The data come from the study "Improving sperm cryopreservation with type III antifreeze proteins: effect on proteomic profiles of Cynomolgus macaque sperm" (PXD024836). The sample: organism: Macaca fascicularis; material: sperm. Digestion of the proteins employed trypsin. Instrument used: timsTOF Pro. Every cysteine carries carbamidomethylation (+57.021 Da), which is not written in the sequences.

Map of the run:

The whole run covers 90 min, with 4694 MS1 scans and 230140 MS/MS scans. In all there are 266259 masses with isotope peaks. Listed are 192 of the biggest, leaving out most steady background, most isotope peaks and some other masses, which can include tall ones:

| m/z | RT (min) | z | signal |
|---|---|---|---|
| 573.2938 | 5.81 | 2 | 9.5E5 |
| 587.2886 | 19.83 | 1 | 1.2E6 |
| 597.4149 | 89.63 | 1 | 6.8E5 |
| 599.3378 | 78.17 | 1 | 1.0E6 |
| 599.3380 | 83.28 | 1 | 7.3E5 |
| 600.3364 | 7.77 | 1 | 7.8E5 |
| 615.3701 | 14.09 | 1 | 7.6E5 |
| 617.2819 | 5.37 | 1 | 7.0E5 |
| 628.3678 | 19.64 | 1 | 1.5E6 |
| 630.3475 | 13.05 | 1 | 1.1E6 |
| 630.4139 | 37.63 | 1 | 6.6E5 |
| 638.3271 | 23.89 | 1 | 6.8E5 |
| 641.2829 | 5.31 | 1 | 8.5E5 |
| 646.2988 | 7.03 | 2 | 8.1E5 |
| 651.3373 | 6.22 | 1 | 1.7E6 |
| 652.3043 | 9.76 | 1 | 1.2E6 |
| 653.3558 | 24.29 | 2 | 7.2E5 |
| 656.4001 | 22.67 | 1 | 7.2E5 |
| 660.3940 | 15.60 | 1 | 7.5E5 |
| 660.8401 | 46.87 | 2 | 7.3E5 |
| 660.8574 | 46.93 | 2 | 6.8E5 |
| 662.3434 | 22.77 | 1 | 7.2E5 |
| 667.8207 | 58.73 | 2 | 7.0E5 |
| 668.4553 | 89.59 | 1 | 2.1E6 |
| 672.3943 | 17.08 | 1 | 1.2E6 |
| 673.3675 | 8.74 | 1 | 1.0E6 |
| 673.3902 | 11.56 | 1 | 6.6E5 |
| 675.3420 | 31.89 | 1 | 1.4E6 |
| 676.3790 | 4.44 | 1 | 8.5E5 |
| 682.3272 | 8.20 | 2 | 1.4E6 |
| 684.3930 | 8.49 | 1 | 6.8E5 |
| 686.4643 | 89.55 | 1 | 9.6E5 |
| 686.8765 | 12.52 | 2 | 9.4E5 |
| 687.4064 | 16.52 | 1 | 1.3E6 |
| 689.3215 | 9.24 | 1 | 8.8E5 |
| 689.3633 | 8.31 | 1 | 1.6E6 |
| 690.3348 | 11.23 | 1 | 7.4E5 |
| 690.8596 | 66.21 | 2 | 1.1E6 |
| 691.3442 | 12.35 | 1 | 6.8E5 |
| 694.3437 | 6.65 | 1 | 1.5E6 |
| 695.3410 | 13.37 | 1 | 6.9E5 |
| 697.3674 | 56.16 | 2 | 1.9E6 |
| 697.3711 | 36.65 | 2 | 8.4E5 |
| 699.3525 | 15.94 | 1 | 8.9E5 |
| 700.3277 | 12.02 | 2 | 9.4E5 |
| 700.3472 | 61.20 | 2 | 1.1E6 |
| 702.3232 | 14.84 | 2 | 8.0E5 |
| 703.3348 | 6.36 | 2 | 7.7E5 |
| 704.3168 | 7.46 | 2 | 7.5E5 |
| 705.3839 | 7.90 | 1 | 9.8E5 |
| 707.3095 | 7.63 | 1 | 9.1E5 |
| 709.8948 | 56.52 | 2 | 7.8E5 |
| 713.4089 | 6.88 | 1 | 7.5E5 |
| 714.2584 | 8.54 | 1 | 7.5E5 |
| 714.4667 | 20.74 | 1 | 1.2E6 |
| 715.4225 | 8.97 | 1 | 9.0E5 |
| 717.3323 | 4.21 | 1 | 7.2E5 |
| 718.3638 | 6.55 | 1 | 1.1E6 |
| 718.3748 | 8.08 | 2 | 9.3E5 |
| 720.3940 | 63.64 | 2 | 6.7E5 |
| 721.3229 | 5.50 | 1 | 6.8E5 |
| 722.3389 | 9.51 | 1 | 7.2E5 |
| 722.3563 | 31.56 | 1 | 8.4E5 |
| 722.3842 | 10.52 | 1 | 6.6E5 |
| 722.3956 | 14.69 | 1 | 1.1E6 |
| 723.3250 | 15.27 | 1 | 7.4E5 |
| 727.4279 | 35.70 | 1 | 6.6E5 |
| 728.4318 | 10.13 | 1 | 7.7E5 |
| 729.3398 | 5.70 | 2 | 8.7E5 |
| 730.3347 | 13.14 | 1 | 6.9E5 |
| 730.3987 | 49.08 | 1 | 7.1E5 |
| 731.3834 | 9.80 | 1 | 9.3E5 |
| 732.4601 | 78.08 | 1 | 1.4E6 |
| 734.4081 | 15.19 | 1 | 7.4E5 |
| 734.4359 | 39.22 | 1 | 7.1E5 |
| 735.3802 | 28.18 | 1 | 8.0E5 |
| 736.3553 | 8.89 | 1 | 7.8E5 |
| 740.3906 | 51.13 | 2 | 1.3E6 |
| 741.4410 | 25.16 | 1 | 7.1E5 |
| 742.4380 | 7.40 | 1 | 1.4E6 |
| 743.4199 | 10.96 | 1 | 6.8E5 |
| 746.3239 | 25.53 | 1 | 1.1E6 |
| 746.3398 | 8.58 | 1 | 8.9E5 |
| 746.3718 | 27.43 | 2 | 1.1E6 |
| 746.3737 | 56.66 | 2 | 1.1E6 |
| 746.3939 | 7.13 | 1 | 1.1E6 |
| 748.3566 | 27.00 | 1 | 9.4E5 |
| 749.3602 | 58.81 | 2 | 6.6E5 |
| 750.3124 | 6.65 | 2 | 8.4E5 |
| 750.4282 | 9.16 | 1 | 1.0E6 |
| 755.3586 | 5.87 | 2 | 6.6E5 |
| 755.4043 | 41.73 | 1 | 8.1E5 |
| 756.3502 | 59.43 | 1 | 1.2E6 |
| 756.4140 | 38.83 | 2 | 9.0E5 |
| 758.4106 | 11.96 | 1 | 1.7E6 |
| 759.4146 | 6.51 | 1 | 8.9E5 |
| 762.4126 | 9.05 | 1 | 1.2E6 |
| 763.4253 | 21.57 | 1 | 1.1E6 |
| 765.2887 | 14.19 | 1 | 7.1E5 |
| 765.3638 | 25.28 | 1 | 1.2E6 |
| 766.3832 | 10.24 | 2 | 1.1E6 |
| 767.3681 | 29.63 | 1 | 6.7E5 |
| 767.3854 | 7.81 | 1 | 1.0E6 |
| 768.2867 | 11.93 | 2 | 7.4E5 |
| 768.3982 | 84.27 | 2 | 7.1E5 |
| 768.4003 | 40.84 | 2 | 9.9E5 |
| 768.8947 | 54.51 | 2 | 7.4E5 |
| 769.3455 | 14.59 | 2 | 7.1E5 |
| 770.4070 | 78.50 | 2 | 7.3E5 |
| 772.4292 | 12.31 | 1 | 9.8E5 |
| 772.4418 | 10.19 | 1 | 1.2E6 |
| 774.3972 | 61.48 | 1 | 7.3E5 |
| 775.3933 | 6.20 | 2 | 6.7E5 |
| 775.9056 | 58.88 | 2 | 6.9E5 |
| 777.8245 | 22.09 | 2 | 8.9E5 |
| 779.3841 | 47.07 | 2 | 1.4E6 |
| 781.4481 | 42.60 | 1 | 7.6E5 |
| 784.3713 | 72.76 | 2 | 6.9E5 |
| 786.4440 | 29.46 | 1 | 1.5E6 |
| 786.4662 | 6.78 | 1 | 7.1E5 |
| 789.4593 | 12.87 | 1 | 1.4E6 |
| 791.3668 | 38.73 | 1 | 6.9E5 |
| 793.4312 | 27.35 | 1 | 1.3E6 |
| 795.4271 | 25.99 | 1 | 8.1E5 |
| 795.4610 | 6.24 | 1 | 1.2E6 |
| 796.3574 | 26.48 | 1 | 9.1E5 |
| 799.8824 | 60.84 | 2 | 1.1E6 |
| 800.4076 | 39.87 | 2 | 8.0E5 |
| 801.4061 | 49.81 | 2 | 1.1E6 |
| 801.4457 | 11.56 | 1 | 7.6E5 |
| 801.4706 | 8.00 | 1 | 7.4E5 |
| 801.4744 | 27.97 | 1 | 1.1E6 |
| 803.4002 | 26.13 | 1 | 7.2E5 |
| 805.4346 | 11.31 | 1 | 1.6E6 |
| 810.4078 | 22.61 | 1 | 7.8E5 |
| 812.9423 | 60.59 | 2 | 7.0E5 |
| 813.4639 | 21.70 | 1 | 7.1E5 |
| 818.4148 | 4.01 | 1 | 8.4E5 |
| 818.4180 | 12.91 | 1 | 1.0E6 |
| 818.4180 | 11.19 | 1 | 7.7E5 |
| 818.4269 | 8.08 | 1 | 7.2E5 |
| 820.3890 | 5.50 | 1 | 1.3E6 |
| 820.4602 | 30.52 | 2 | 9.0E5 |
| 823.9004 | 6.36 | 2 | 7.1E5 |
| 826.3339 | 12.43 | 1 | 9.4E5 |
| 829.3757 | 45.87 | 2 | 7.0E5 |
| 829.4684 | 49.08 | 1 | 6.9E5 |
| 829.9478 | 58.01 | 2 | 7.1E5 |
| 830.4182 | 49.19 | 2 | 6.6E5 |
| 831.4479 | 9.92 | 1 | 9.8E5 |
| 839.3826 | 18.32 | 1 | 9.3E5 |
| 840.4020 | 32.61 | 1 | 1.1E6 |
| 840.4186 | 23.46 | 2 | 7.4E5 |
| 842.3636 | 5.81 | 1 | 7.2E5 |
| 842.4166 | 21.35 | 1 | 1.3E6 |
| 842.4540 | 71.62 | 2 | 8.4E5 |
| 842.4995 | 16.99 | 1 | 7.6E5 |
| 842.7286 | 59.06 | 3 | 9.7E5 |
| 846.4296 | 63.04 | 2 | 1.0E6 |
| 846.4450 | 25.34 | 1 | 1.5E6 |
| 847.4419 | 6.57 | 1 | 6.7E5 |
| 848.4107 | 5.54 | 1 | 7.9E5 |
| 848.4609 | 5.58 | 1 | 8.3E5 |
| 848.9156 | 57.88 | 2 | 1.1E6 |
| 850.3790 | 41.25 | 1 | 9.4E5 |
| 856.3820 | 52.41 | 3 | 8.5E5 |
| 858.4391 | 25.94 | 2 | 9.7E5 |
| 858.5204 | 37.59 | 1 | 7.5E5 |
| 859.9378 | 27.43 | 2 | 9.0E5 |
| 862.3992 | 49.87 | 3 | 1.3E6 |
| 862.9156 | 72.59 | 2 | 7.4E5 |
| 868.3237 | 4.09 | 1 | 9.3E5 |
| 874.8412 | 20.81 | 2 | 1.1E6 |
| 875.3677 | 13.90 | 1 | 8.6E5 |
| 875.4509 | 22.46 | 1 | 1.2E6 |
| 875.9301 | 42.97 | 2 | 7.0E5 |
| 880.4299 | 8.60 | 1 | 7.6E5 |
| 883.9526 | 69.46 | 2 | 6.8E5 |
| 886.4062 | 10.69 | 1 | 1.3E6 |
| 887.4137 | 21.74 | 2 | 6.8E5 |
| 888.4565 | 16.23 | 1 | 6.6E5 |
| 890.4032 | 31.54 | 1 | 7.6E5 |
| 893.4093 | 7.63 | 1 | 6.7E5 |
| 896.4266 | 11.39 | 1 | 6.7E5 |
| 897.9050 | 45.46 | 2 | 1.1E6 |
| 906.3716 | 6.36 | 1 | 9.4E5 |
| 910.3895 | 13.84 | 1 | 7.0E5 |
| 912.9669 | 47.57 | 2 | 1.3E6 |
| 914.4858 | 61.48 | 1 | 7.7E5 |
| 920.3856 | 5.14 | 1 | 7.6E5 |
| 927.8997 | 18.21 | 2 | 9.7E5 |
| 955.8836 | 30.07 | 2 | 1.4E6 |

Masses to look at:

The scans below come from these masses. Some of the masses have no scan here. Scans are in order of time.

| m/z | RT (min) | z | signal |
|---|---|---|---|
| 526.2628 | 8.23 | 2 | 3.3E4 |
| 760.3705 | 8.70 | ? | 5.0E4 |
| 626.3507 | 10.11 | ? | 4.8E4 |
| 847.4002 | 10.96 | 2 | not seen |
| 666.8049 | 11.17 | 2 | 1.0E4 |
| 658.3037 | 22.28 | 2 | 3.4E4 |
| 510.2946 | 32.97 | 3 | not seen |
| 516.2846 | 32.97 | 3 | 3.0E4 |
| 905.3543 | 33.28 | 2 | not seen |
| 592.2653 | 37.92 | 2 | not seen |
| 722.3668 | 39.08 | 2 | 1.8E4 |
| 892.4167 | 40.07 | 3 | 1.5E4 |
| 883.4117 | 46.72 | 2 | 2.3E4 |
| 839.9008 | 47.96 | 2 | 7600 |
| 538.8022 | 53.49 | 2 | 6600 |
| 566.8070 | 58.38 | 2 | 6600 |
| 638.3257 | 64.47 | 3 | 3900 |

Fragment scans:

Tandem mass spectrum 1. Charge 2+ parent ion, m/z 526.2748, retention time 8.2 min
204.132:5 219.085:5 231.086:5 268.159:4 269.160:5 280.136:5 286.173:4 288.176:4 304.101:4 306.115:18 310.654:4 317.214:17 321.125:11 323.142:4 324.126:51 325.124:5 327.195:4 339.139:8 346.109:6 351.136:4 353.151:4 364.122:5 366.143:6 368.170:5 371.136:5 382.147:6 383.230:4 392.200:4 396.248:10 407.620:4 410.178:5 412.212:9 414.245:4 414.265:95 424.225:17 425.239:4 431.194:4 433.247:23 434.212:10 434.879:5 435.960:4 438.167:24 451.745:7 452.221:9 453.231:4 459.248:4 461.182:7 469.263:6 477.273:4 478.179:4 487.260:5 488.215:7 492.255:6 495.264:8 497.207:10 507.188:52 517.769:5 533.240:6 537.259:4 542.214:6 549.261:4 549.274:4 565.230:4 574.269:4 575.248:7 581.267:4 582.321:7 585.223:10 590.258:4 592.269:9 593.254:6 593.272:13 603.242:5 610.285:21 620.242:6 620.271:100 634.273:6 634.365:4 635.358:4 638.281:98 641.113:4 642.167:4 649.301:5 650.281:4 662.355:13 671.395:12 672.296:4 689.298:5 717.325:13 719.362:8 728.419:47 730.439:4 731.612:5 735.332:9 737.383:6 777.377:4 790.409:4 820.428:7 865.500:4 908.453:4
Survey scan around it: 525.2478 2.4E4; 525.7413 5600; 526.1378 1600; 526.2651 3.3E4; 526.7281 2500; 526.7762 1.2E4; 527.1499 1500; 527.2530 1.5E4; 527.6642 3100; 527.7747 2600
Fragment assignments: y2 = 204.13, y3 = 317.21, y4 = 414.27, y7 = 671.40, y8 = 728.42, y9^2 = 433.25, b3 = 324.13, b5 = 438.17, b7 = 638.28, b8 = 735.33, b8^2 = 368.17, y7-H2O^2 = 327.20, b3-H2O = 306.12, b6-H2O = 507.19, b7-H2O = 620.27, b8-H2O = 717.33, a7 = 610.29, int. AHGG = 323.14, int. HGGS = 339.14
Candidate peptides:
1) DAHGGSIPLGK	high

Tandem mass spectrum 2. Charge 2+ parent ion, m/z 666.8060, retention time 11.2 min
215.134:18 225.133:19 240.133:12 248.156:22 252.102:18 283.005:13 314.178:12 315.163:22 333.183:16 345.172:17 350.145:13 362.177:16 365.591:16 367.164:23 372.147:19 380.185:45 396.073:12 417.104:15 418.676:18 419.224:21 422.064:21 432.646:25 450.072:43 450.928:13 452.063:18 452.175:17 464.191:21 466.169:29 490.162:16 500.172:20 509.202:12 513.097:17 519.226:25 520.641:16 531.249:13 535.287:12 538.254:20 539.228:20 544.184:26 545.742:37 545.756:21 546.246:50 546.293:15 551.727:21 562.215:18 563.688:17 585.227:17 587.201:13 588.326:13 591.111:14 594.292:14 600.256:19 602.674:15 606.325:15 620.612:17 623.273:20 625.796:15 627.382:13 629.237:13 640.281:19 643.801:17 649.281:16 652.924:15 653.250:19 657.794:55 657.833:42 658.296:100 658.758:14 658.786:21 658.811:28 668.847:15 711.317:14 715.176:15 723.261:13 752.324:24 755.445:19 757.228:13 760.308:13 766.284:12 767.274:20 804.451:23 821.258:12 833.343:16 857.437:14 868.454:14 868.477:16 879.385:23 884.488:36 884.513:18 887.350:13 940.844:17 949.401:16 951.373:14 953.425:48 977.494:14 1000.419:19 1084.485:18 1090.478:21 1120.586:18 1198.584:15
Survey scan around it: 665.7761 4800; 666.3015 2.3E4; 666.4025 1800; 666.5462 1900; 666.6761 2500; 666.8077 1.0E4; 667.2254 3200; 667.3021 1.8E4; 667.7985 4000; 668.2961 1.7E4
Fragment assignments: y4 = 419.22, y6 = 711.32, y8 = 953.43, y9 = 1090.48, y9^2 = 545.76, b3 = 380.19, y3-H2O = 314.18, y3-NH3 = 315.16, b3-H2O = 362.18, b6-H2O^2 = 367.16, a2 = 215.13, precursor-H2O^2 = 657.79, precursor-NH3^2 = 658.30
Candidate peptides:
1) ELHNQEYSQGK	low

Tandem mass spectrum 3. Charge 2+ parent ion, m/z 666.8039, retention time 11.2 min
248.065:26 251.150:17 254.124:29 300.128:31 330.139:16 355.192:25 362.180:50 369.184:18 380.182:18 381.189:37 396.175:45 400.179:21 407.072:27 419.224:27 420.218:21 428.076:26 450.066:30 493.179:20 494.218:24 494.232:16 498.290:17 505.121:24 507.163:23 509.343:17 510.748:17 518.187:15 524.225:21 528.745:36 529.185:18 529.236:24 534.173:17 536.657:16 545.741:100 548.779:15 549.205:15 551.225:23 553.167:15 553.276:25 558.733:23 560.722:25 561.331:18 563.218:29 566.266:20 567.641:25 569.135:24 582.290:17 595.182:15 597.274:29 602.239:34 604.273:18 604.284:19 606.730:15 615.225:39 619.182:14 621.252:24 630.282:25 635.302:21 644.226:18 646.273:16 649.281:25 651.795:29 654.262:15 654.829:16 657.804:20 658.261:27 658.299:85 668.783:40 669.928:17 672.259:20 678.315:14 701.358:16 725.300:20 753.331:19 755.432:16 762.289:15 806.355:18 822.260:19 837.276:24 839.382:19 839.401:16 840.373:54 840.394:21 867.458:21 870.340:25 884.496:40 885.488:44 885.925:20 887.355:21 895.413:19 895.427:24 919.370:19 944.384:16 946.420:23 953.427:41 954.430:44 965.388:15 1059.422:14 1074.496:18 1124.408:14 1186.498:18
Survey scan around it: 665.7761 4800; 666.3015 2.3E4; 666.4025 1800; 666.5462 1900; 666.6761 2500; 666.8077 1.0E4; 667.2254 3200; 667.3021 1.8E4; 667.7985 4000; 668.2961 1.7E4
Fragment assignments: y4 = 419.22, y5 = 582.29, y7 = 839.38, y8 = 953.43, y9^2 = 545.74, b4 = 494.23, b10 = 1186.50, b3-H2O = 362.18, b5-H2O = 604.28, precursor-H2O^2 = 657.80, precursor-NH3^2 = 658.30, y8 M+1 = 954.43
Candidate peptides:
1) ELHNQEYSQGK	high

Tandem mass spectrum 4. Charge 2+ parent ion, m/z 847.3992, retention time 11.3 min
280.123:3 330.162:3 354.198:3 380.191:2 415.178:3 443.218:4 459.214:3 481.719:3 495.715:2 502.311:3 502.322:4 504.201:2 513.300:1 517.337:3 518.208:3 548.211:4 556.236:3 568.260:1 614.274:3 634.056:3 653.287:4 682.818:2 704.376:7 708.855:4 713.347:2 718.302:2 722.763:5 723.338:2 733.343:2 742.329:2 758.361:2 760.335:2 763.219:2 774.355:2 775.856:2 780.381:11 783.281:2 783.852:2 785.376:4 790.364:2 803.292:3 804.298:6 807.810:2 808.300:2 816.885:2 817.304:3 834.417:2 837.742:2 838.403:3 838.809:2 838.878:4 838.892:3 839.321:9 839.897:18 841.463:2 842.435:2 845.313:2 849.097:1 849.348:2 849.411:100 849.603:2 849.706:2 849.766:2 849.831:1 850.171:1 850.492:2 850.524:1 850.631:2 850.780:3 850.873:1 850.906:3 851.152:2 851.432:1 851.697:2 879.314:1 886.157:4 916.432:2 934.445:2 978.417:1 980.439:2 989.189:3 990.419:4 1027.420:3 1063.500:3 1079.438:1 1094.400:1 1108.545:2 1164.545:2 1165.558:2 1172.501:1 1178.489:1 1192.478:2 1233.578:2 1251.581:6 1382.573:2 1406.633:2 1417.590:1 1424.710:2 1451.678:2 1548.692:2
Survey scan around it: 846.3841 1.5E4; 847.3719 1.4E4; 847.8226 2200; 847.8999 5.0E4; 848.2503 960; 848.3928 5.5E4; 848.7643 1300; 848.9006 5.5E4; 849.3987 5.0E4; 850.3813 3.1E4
Fragment assignments: y4 = 502.32, y6 = 704.38, y8 = 934.45, y9 = 1063.50, y10 = 1164.55, y11 = 1251.58, y13 = 1451.68, b4 = 443.22, b7 = 760.34, b9 = 990.42, b9^2 = 495.72, b11 = 1192.48, b12^2 = 653.29, b14^2 = 774.36, y8-H2O = 916.43, y8-NH3^2 = 459.21, y11-H2O = 1233.58, y14-NH3 = 1548.69, b6-NH3 = 614.27, b7-H2O = 742.33, b13-NH3 = 1417.59, precursor-H2O^2 = 838.40, precursor-NH3^2 = 838.89, y10 M+1 = 1165.56
Candidate peptides:
1) KNAESTETESDLELK	high

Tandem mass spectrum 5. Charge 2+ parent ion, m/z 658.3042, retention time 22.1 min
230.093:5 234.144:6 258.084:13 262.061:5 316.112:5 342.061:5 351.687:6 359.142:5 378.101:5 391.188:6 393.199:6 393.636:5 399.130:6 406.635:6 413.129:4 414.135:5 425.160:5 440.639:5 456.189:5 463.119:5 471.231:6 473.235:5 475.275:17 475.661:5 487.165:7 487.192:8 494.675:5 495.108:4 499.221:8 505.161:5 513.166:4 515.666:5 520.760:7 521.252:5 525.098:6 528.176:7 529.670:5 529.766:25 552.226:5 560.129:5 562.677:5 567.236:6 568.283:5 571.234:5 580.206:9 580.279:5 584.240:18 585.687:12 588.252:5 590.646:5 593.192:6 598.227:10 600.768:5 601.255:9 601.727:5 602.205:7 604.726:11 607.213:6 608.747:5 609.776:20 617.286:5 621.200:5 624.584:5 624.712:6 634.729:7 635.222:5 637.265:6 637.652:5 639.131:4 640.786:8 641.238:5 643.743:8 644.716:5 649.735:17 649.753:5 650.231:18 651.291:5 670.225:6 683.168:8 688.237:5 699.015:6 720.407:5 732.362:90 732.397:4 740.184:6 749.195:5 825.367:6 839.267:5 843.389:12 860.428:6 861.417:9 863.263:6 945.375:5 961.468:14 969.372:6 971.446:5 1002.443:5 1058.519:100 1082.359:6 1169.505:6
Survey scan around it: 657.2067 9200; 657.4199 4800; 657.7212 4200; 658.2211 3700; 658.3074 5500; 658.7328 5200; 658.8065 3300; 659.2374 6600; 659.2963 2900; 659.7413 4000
Fragment assignments: y2 = 234.14, y4 = 475.28, y6 = 732.36, y7 = 860.43, y8 = 961.47, y9 = 1058.52, y9^2 = 529.77, y10^2 = 609.78, b2 = 258.08, b4 = 456.19, b5 = 584.24, b8 = 969.37, b10 = 1169.51, y7-NH3 = 843.39, y9-H2O^2 = 520.76, y9-NH3^2 = 521.25, y10-H2O^2 = 600.77, y10-NH3^2 = 601.26, a2 = 230.09, int. CPTQ = 487.19
Candidate peptides:
1) PCPTQPCQLSK	high

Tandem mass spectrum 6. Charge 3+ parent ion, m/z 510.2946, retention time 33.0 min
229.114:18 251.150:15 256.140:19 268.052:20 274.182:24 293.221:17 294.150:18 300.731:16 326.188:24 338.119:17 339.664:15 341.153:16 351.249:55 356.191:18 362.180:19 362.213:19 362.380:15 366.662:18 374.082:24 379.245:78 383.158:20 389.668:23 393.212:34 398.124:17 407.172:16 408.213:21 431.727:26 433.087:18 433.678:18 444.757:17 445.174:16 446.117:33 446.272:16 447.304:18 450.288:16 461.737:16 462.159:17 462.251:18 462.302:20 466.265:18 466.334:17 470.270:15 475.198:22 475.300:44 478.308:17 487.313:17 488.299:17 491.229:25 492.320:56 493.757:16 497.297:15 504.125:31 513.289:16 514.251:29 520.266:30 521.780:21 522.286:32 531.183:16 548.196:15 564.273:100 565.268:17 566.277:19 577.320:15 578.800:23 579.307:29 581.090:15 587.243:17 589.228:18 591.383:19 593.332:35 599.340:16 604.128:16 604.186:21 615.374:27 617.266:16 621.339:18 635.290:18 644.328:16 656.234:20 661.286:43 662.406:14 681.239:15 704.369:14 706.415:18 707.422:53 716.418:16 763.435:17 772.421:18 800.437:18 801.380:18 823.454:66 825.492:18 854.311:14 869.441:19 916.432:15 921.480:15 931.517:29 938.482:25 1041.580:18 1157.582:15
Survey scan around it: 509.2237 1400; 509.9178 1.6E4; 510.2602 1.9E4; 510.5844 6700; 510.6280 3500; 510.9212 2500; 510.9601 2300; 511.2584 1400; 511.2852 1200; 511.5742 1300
Fragment assignments: y4 = 487.31, y5 = 615.37, y7 = 823.45, y8 = 938.48, b4 = 492.32, b6 = 706.42, b9^2 = 521.78, b10^2 = 578.80, b3-NH3 = 362.21, b4-NH3 = 475.30, a3 = 351.25, int. KHLV = 478.31, b10^2 M+1 = 579.31
Candidate peptides:
1) LKHLVDE[Dehydrated]PQNLIK	medium
2) LKHLVD[Dehydrated]EPQNLIK	very low

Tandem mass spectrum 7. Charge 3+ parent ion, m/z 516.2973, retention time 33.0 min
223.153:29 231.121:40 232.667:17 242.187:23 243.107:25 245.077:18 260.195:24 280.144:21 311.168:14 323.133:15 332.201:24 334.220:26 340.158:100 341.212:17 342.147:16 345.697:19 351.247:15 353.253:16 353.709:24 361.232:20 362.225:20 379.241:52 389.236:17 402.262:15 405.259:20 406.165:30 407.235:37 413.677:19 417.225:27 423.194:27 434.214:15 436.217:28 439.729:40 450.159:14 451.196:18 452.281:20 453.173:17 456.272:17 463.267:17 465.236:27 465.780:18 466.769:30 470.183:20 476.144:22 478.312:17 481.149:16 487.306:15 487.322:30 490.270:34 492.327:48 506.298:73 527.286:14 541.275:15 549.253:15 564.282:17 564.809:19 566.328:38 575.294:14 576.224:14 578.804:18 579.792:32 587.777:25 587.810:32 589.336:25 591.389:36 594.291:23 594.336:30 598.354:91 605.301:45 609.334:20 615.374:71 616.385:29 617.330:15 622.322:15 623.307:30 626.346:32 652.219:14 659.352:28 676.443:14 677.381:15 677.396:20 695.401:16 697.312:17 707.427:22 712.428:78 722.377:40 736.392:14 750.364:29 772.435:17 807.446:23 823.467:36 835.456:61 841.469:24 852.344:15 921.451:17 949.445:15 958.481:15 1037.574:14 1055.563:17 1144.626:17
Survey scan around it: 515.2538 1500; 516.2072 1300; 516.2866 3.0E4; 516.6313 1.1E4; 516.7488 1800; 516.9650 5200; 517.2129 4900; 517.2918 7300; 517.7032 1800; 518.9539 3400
Fragment assignments: y2 = 260.20, y4 = 487.32, y5 = 615.37, y6 = 712.43, y7 = 841.47, y9 = 1055.56, b2 = 242.19, b3 = 379.24, b4 = 492.33, b5 = 591.39, b6^2 = 353.71, b7 = 835.46, b8^2 = 466.77, b10^2 = 587.81, y5-NH3 = 598.35, y6-NH3 = 695.40, y7-H2O = 823.47, y9-H2O = 1037.57, b3-H2O = 361.23, b3-NH3 = 362.23, b10-H2O^2 = 578.80, a3 = 351.25, int. PQN = 340.16, int. DEPQ = 470.18, int. KHLV = 478.31, int. PQNLI = 566.33
Candidate peptides:
1) LKHLVDEPQNLIK	high

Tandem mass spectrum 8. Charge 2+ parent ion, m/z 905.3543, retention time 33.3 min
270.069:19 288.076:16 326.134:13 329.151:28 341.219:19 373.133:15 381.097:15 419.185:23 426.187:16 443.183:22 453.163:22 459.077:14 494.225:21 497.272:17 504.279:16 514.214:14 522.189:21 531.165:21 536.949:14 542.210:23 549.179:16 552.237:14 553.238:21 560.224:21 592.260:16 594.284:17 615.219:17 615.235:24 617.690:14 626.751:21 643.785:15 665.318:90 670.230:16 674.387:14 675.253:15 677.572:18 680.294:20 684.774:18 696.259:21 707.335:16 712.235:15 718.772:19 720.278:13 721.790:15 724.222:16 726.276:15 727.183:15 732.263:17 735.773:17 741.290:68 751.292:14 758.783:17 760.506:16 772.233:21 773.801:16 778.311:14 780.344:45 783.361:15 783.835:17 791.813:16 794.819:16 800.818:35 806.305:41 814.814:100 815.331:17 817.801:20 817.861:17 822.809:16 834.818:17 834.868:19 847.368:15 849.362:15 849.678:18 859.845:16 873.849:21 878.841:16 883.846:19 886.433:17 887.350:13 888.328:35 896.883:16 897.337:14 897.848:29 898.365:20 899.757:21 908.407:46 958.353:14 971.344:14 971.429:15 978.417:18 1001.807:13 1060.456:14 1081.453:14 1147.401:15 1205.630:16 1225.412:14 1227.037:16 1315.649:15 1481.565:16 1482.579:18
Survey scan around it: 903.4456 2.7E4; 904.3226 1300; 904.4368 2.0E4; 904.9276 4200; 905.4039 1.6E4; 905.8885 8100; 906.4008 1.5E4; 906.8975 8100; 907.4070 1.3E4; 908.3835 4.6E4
Fragment assignments: y2 = 329.15, y3 = 443.18, y5 = 615.24, b4 = 453.16, b5 = 552.24, b6 = 665.32, b7 = 780.34, b8 = 908.41, b12^2 = 626.75, b14 = 1481.57, b14^2 = 741.29, b15^2 = 814.81, b13-H2O^2 = 675.25, b15-NH3^2 = 806.31, b14 M+1 = 1482.58
Candidate peptides:
1) ADEHVIDQGDDGDNFY	high

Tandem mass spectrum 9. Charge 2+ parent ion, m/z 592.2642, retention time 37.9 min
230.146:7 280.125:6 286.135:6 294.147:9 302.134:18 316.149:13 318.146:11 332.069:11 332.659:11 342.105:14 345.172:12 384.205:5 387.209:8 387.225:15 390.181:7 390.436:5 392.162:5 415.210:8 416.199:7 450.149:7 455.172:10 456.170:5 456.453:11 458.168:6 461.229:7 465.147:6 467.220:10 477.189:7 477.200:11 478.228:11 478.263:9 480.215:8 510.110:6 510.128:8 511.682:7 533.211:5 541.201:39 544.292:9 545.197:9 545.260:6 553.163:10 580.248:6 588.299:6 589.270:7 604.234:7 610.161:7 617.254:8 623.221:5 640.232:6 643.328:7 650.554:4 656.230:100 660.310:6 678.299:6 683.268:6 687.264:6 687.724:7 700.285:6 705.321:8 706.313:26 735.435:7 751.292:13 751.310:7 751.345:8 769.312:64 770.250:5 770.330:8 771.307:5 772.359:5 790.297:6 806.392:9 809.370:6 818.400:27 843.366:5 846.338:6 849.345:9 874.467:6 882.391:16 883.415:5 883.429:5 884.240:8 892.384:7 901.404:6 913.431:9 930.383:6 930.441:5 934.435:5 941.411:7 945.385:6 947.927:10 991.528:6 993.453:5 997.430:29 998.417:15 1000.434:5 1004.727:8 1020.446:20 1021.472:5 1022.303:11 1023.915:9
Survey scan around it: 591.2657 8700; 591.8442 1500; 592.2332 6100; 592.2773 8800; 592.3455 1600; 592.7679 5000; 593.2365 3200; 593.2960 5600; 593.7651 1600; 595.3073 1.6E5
Fragment assignments: y2 = 294.15, y4 = 541.20, y5 = 656.23, y6 = 769.31, y7 = 882.39, y8 = 997.43, b3 = 302.13, b4 = 415.21, b6 = 643.33, y2-CH4SO = 230.15, y6-CH4SO = 705.32, y6-H2O = 751.31, y7-CH4SO = 818.40, int. SDL = 316.15, int. DSCM[Oxidation] = 510.13
Candidate peptides:
1) VSDLIDSCM[Oxidation]K	high

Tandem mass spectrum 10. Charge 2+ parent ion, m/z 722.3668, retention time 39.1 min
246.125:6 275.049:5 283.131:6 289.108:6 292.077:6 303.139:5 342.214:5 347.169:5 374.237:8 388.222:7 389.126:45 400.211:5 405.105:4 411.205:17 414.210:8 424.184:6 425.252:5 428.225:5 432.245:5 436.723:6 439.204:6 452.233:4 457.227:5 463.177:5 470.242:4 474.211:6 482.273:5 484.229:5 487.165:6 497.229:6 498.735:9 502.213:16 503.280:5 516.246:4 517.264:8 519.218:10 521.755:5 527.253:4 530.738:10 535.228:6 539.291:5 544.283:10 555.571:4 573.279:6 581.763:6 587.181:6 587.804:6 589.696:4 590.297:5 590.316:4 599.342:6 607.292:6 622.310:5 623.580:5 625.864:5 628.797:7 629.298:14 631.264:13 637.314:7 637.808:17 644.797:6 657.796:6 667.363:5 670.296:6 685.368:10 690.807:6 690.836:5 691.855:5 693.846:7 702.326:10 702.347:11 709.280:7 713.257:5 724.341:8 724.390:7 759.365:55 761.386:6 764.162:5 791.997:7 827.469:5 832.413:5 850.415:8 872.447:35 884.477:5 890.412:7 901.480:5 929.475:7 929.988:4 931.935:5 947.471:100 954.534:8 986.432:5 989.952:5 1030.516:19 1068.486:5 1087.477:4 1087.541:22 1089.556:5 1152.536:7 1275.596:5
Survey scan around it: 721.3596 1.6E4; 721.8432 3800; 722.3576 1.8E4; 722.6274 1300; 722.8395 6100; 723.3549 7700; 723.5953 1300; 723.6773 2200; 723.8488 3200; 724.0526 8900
Fragment assignments: y3 = 388.22, y4 = 517.26, y6 = 702.35, y7 = 759.37, y8 = 872.45, y8^2 = 436.72, y10 = 1030.52, y11 = 1087.54, y11^2 = 544.28, y12^2 = 637.31, y13^2 = 693.85, b4 = 414.21, b7 = 685.37, y8-NH3^2 = 428.23, y12-NH3^2 = 628.80, b7-H2O = 667.36, b8-H2O = 724.39
Candidate peptides:
1) GLWGSALGNAEVNR	high

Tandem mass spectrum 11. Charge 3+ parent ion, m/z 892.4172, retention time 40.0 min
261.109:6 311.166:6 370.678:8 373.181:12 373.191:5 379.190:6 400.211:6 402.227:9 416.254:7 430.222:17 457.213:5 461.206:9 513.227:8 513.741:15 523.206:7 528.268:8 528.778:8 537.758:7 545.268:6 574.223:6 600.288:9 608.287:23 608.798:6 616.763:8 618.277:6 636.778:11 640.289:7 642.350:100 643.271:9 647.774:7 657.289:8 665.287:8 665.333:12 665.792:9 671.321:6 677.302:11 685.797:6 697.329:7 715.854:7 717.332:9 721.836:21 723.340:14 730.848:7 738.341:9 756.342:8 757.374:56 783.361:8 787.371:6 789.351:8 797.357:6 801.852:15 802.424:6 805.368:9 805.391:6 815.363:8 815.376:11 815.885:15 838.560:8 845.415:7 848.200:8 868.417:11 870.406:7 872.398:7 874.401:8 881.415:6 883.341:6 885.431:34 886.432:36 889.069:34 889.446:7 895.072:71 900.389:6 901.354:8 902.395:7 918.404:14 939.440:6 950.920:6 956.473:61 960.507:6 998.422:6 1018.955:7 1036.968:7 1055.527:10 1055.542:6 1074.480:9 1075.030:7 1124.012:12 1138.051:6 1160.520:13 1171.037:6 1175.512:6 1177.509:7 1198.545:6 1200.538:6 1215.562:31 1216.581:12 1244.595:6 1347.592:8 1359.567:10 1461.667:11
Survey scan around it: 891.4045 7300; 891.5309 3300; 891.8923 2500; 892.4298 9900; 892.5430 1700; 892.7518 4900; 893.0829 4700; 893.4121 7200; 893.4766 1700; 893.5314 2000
Fragment assignments: y3 = 416.25, y5 = 642.35, y6 = 757.37, y6^2 = 379.19, y7 = 885.43, y8 = 956.47, y9 = 1055.54, y9^2 = 528.27, y10 = 1215.56, y10^2 = 608.29, y14^2 = 787.37, b5 = 430.22, b10 = 918.40, b15 = 1347.59, y6-NH3^2 = 370.68, y7-NH3 = 868.42, y8-NH3 = 939.44, y10-NH3 = 1198.55, y16-H2O^2 = 870.41, y22-H2O^2 = 1171.04, b8-H2O = 671.32, b10-H2O = 900.39, b11-NH3 = 998.42, a5 = 402.23, y7 M+1 = 886.43
Candidate peptides:
1) STGALGTTDNPSGSTICVAQDPEQLR	fairly high

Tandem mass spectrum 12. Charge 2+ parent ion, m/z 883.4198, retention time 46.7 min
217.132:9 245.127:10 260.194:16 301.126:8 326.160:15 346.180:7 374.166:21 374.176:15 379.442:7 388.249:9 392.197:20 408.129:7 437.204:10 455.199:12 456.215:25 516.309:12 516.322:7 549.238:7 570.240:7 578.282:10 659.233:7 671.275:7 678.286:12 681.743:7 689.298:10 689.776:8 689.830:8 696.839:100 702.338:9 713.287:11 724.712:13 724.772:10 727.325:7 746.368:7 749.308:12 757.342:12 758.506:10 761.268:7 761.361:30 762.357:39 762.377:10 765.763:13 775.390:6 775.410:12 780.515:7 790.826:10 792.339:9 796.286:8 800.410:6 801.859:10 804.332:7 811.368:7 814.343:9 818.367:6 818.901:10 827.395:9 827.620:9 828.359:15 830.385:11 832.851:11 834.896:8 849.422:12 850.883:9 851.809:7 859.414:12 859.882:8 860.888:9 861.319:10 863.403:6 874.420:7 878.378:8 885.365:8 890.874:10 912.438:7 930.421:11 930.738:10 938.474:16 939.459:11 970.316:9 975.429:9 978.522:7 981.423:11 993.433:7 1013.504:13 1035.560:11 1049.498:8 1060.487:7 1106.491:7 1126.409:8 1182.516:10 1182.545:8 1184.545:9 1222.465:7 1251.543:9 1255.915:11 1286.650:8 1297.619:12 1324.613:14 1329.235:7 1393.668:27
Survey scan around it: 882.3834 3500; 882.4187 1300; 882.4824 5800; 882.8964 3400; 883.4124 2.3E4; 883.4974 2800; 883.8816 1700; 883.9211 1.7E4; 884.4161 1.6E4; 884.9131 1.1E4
Fragment assignments: y2 = 260.19, y3 = 388.25, y4 = 516.31, y6 = 775.41, y7 = 938.47, y9 = 1182.55, y11^2 = 696.84, y12^2 = 761.36, b2 = 245.13, b3 = 374.18, b7 = 828.36, y8-H2O = 1049.50, a2 = 217.13, a3 = 346.18, precursor-H2O^2 = 874.42
Candidate peptides:
1) MIEPIDEYCVQQLK	high

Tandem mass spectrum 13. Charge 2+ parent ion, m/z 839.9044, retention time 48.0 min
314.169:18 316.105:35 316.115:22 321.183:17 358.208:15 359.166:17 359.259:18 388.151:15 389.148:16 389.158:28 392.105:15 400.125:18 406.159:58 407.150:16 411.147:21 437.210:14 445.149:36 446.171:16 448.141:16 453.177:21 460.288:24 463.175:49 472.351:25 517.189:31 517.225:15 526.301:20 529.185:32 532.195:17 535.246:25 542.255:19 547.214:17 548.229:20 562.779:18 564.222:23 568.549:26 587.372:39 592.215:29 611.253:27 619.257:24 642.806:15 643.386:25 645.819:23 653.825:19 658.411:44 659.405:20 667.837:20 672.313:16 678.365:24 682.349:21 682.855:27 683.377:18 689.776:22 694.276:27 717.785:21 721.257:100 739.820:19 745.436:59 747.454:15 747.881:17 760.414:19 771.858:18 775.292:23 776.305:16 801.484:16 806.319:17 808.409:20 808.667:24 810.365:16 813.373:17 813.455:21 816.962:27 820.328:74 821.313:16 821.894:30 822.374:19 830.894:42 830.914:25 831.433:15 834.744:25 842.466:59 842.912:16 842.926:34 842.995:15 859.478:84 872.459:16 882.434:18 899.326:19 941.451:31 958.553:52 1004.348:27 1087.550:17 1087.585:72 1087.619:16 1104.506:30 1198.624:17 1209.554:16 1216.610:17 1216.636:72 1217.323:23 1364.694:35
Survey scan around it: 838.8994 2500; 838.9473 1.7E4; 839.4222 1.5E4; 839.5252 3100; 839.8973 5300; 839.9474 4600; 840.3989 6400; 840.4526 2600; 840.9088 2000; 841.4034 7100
Fragment assignments: y3 = 359.26, y4 = 472.35, y5 = 587.37, y6 = 658.41, y7 = 745.44, y8 = 859.48, y9 = 958.55, y10 = 1087.59, y11 = 1216.64, y12^2 = 682.35, b3 = 316.12, b4 = 463.18, b5 = 592.22, b6 = 721.26, b7 = 820.33, y8-NH3 = 842.47, y11-H2O = 1198.62, a5 = 564.22, precursor-H2O^2 = 830.91, int. EEF = 406.16, y12^2 M+1 = 682.86
Candidate peptides:
1) GEEFEEVNSADLVLK	high

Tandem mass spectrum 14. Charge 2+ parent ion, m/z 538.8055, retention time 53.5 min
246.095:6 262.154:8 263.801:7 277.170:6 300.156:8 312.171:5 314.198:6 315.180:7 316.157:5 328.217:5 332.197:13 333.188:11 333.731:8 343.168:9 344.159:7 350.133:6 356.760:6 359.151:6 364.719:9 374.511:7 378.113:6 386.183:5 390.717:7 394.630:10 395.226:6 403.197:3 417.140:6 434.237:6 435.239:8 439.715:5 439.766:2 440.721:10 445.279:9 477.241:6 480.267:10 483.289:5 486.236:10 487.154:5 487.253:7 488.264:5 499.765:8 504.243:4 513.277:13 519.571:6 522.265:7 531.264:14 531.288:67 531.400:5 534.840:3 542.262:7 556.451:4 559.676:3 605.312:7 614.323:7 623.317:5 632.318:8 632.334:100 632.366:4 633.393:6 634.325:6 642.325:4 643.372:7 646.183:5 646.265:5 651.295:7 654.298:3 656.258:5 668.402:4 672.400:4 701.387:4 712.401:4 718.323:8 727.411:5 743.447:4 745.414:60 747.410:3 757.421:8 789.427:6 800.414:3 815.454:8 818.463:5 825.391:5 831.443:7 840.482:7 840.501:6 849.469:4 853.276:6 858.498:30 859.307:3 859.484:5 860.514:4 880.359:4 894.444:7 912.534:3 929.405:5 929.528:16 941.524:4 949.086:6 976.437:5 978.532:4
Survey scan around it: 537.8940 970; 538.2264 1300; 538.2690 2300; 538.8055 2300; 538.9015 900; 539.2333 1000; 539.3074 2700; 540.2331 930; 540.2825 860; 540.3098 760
Fragment assignments: y2 = 333.19, y3 = 434.24, y4 = 531.29, y5 = 632.33, y6 = 745.41, y7 = 858.50, y8 = 929.53, b3 = 332.20, b4 = 445.28, b6 = 643.37, y2-H2O = 315.18, y2-NH3 = 316.16, y4-H2O = 513.28, y5-H2O = 614.32, y6-H2O = 727.41, y7-H2O = 840.50, int. LLT = 328.22
Candidate peptides:
1) FALLTPTWK	high

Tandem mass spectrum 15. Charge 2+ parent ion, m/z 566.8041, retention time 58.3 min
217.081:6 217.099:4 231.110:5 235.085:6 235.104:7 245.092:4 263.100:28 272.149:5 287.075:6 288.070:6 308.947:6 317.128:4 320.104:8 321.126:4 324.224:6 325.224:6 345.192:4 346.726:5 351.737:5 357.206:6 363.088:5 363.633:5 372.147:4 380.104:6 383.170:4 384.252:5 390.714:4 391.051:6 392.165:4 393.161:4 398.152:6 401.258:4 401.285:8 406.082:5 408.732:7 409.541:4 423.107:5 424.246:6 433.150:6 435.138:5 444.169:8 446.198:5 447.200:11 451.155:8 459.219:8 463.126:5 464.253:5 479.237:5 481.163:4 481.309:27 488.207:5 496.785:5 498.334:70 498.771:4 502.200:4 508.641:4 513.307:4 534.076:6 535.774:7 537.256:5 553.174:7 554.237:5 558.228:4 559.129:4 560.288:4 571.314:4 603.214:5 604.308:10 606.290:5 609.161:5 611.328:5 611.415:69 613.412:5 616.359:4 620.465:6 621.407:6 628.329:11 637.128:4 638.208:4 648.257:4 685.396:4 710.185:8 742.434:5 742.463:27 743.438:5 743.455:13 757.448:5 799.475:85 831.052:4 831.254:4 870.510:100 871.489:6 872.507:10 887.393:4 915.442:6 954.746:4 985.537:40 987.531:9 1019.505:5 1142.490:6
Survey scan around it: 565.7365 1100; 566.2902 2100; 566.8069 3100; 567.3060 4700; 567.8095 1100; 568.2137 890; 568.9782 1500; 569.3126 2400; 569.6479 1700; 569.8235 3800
Fragment assignments: y3 = 401.29, y4 = 498.33, y5 = 611.42, y6 = 742.46, y7 = 799.48, y8 = 870.51, y9 = 985.54, b2 = 263.10, y3-NH3 = 384.25, y4-NH3 = 481.31, b2-H2O = 245.09, a2 = 235.10, int. LPL = 324.22
Candidate peptides:
1) FDAGMLPLIR	high

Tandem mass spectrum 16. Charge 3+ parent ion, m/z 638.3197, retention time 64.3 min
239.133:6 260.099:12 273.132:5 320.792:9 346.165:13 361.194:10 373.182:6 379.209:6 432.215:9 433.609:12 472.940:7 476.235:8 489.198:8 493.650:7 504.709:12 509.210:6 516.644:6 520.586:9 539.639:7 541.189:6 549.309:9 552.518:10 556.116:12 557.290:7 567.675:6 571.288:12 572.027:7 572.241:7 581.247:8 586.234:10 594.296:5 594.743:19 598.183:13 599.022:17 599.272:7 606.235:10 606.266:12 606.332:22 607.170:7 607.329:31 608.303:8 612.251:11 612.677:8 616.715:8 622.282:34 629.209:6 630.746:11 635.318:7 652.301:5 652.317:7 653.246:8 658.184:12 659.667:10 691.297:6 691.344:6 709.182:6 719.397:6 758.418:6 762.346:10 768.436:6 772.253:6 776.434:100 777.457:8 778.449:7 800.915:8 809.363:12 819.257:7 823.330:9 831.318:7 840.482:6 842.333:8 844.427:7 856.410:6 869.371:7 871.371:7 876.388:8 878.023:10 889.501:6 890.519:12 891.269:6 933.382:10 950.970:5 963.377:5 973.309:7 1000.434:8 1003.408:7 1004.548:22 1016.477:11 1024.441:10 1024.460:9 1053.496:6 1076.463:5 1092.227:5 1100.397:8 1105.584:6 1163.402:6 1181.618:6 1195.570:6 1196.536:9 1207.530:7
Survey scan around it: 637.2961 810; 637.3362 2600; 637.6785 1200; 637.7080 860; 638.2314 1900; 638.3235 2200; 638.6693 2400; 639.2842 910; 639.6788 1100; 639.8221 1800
Fragment assignments: y4 = 549.31, y5 = 606.33, y7 = 776.43, y8 = 889.50, y9 = 1004.55, y10 = 1105.58, b3 = 379.21, b5 = 622.28, b8 = 1024.44, b3-H2O = 361.19, a5 = 594.30
Candidate peptides:
1) HLQENWTDIGLGIFNR	high

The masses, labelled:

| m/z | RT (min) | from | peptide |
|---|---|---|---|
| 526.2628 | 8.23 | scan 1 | DAHGGSIPLGK |
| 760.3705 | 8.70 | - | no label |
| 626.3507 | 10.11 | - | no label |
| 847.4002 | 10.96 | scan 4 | KNAESTETESDLELK |
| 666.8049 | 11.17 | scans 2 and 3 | ELHNQEYSQGK |
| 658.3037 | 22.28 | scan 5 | PCPTQPCQLSK |
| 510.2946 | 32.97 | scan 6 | LKHLVDE[Dehydrated]PQNLIK (site uncertain) |
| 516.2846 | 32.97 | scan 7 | LKHLVDEPQNLIK |
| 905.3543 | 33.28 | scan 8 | ADEHVIDQGDDGDNFY |
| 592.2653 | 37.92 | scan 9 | VSDLIDSCM[Oxidation]K |
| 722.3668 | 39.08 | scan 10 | GLWGSALGNAEVNR |
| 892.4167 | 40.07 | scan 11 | STGALGTTDNPSGSTICVAQDPEQLR |
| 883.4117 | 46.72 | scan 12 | MIEPIDEYCVQQLK |
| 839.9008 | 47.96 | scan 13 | GEEFEEVNSADLVLK |
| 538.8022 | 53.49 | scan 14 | FALLTPTWK |
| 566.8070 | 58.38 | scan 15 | FDAGMLPLIR |
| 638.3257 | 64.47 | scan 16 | HLQENWTDIGLGIFNR |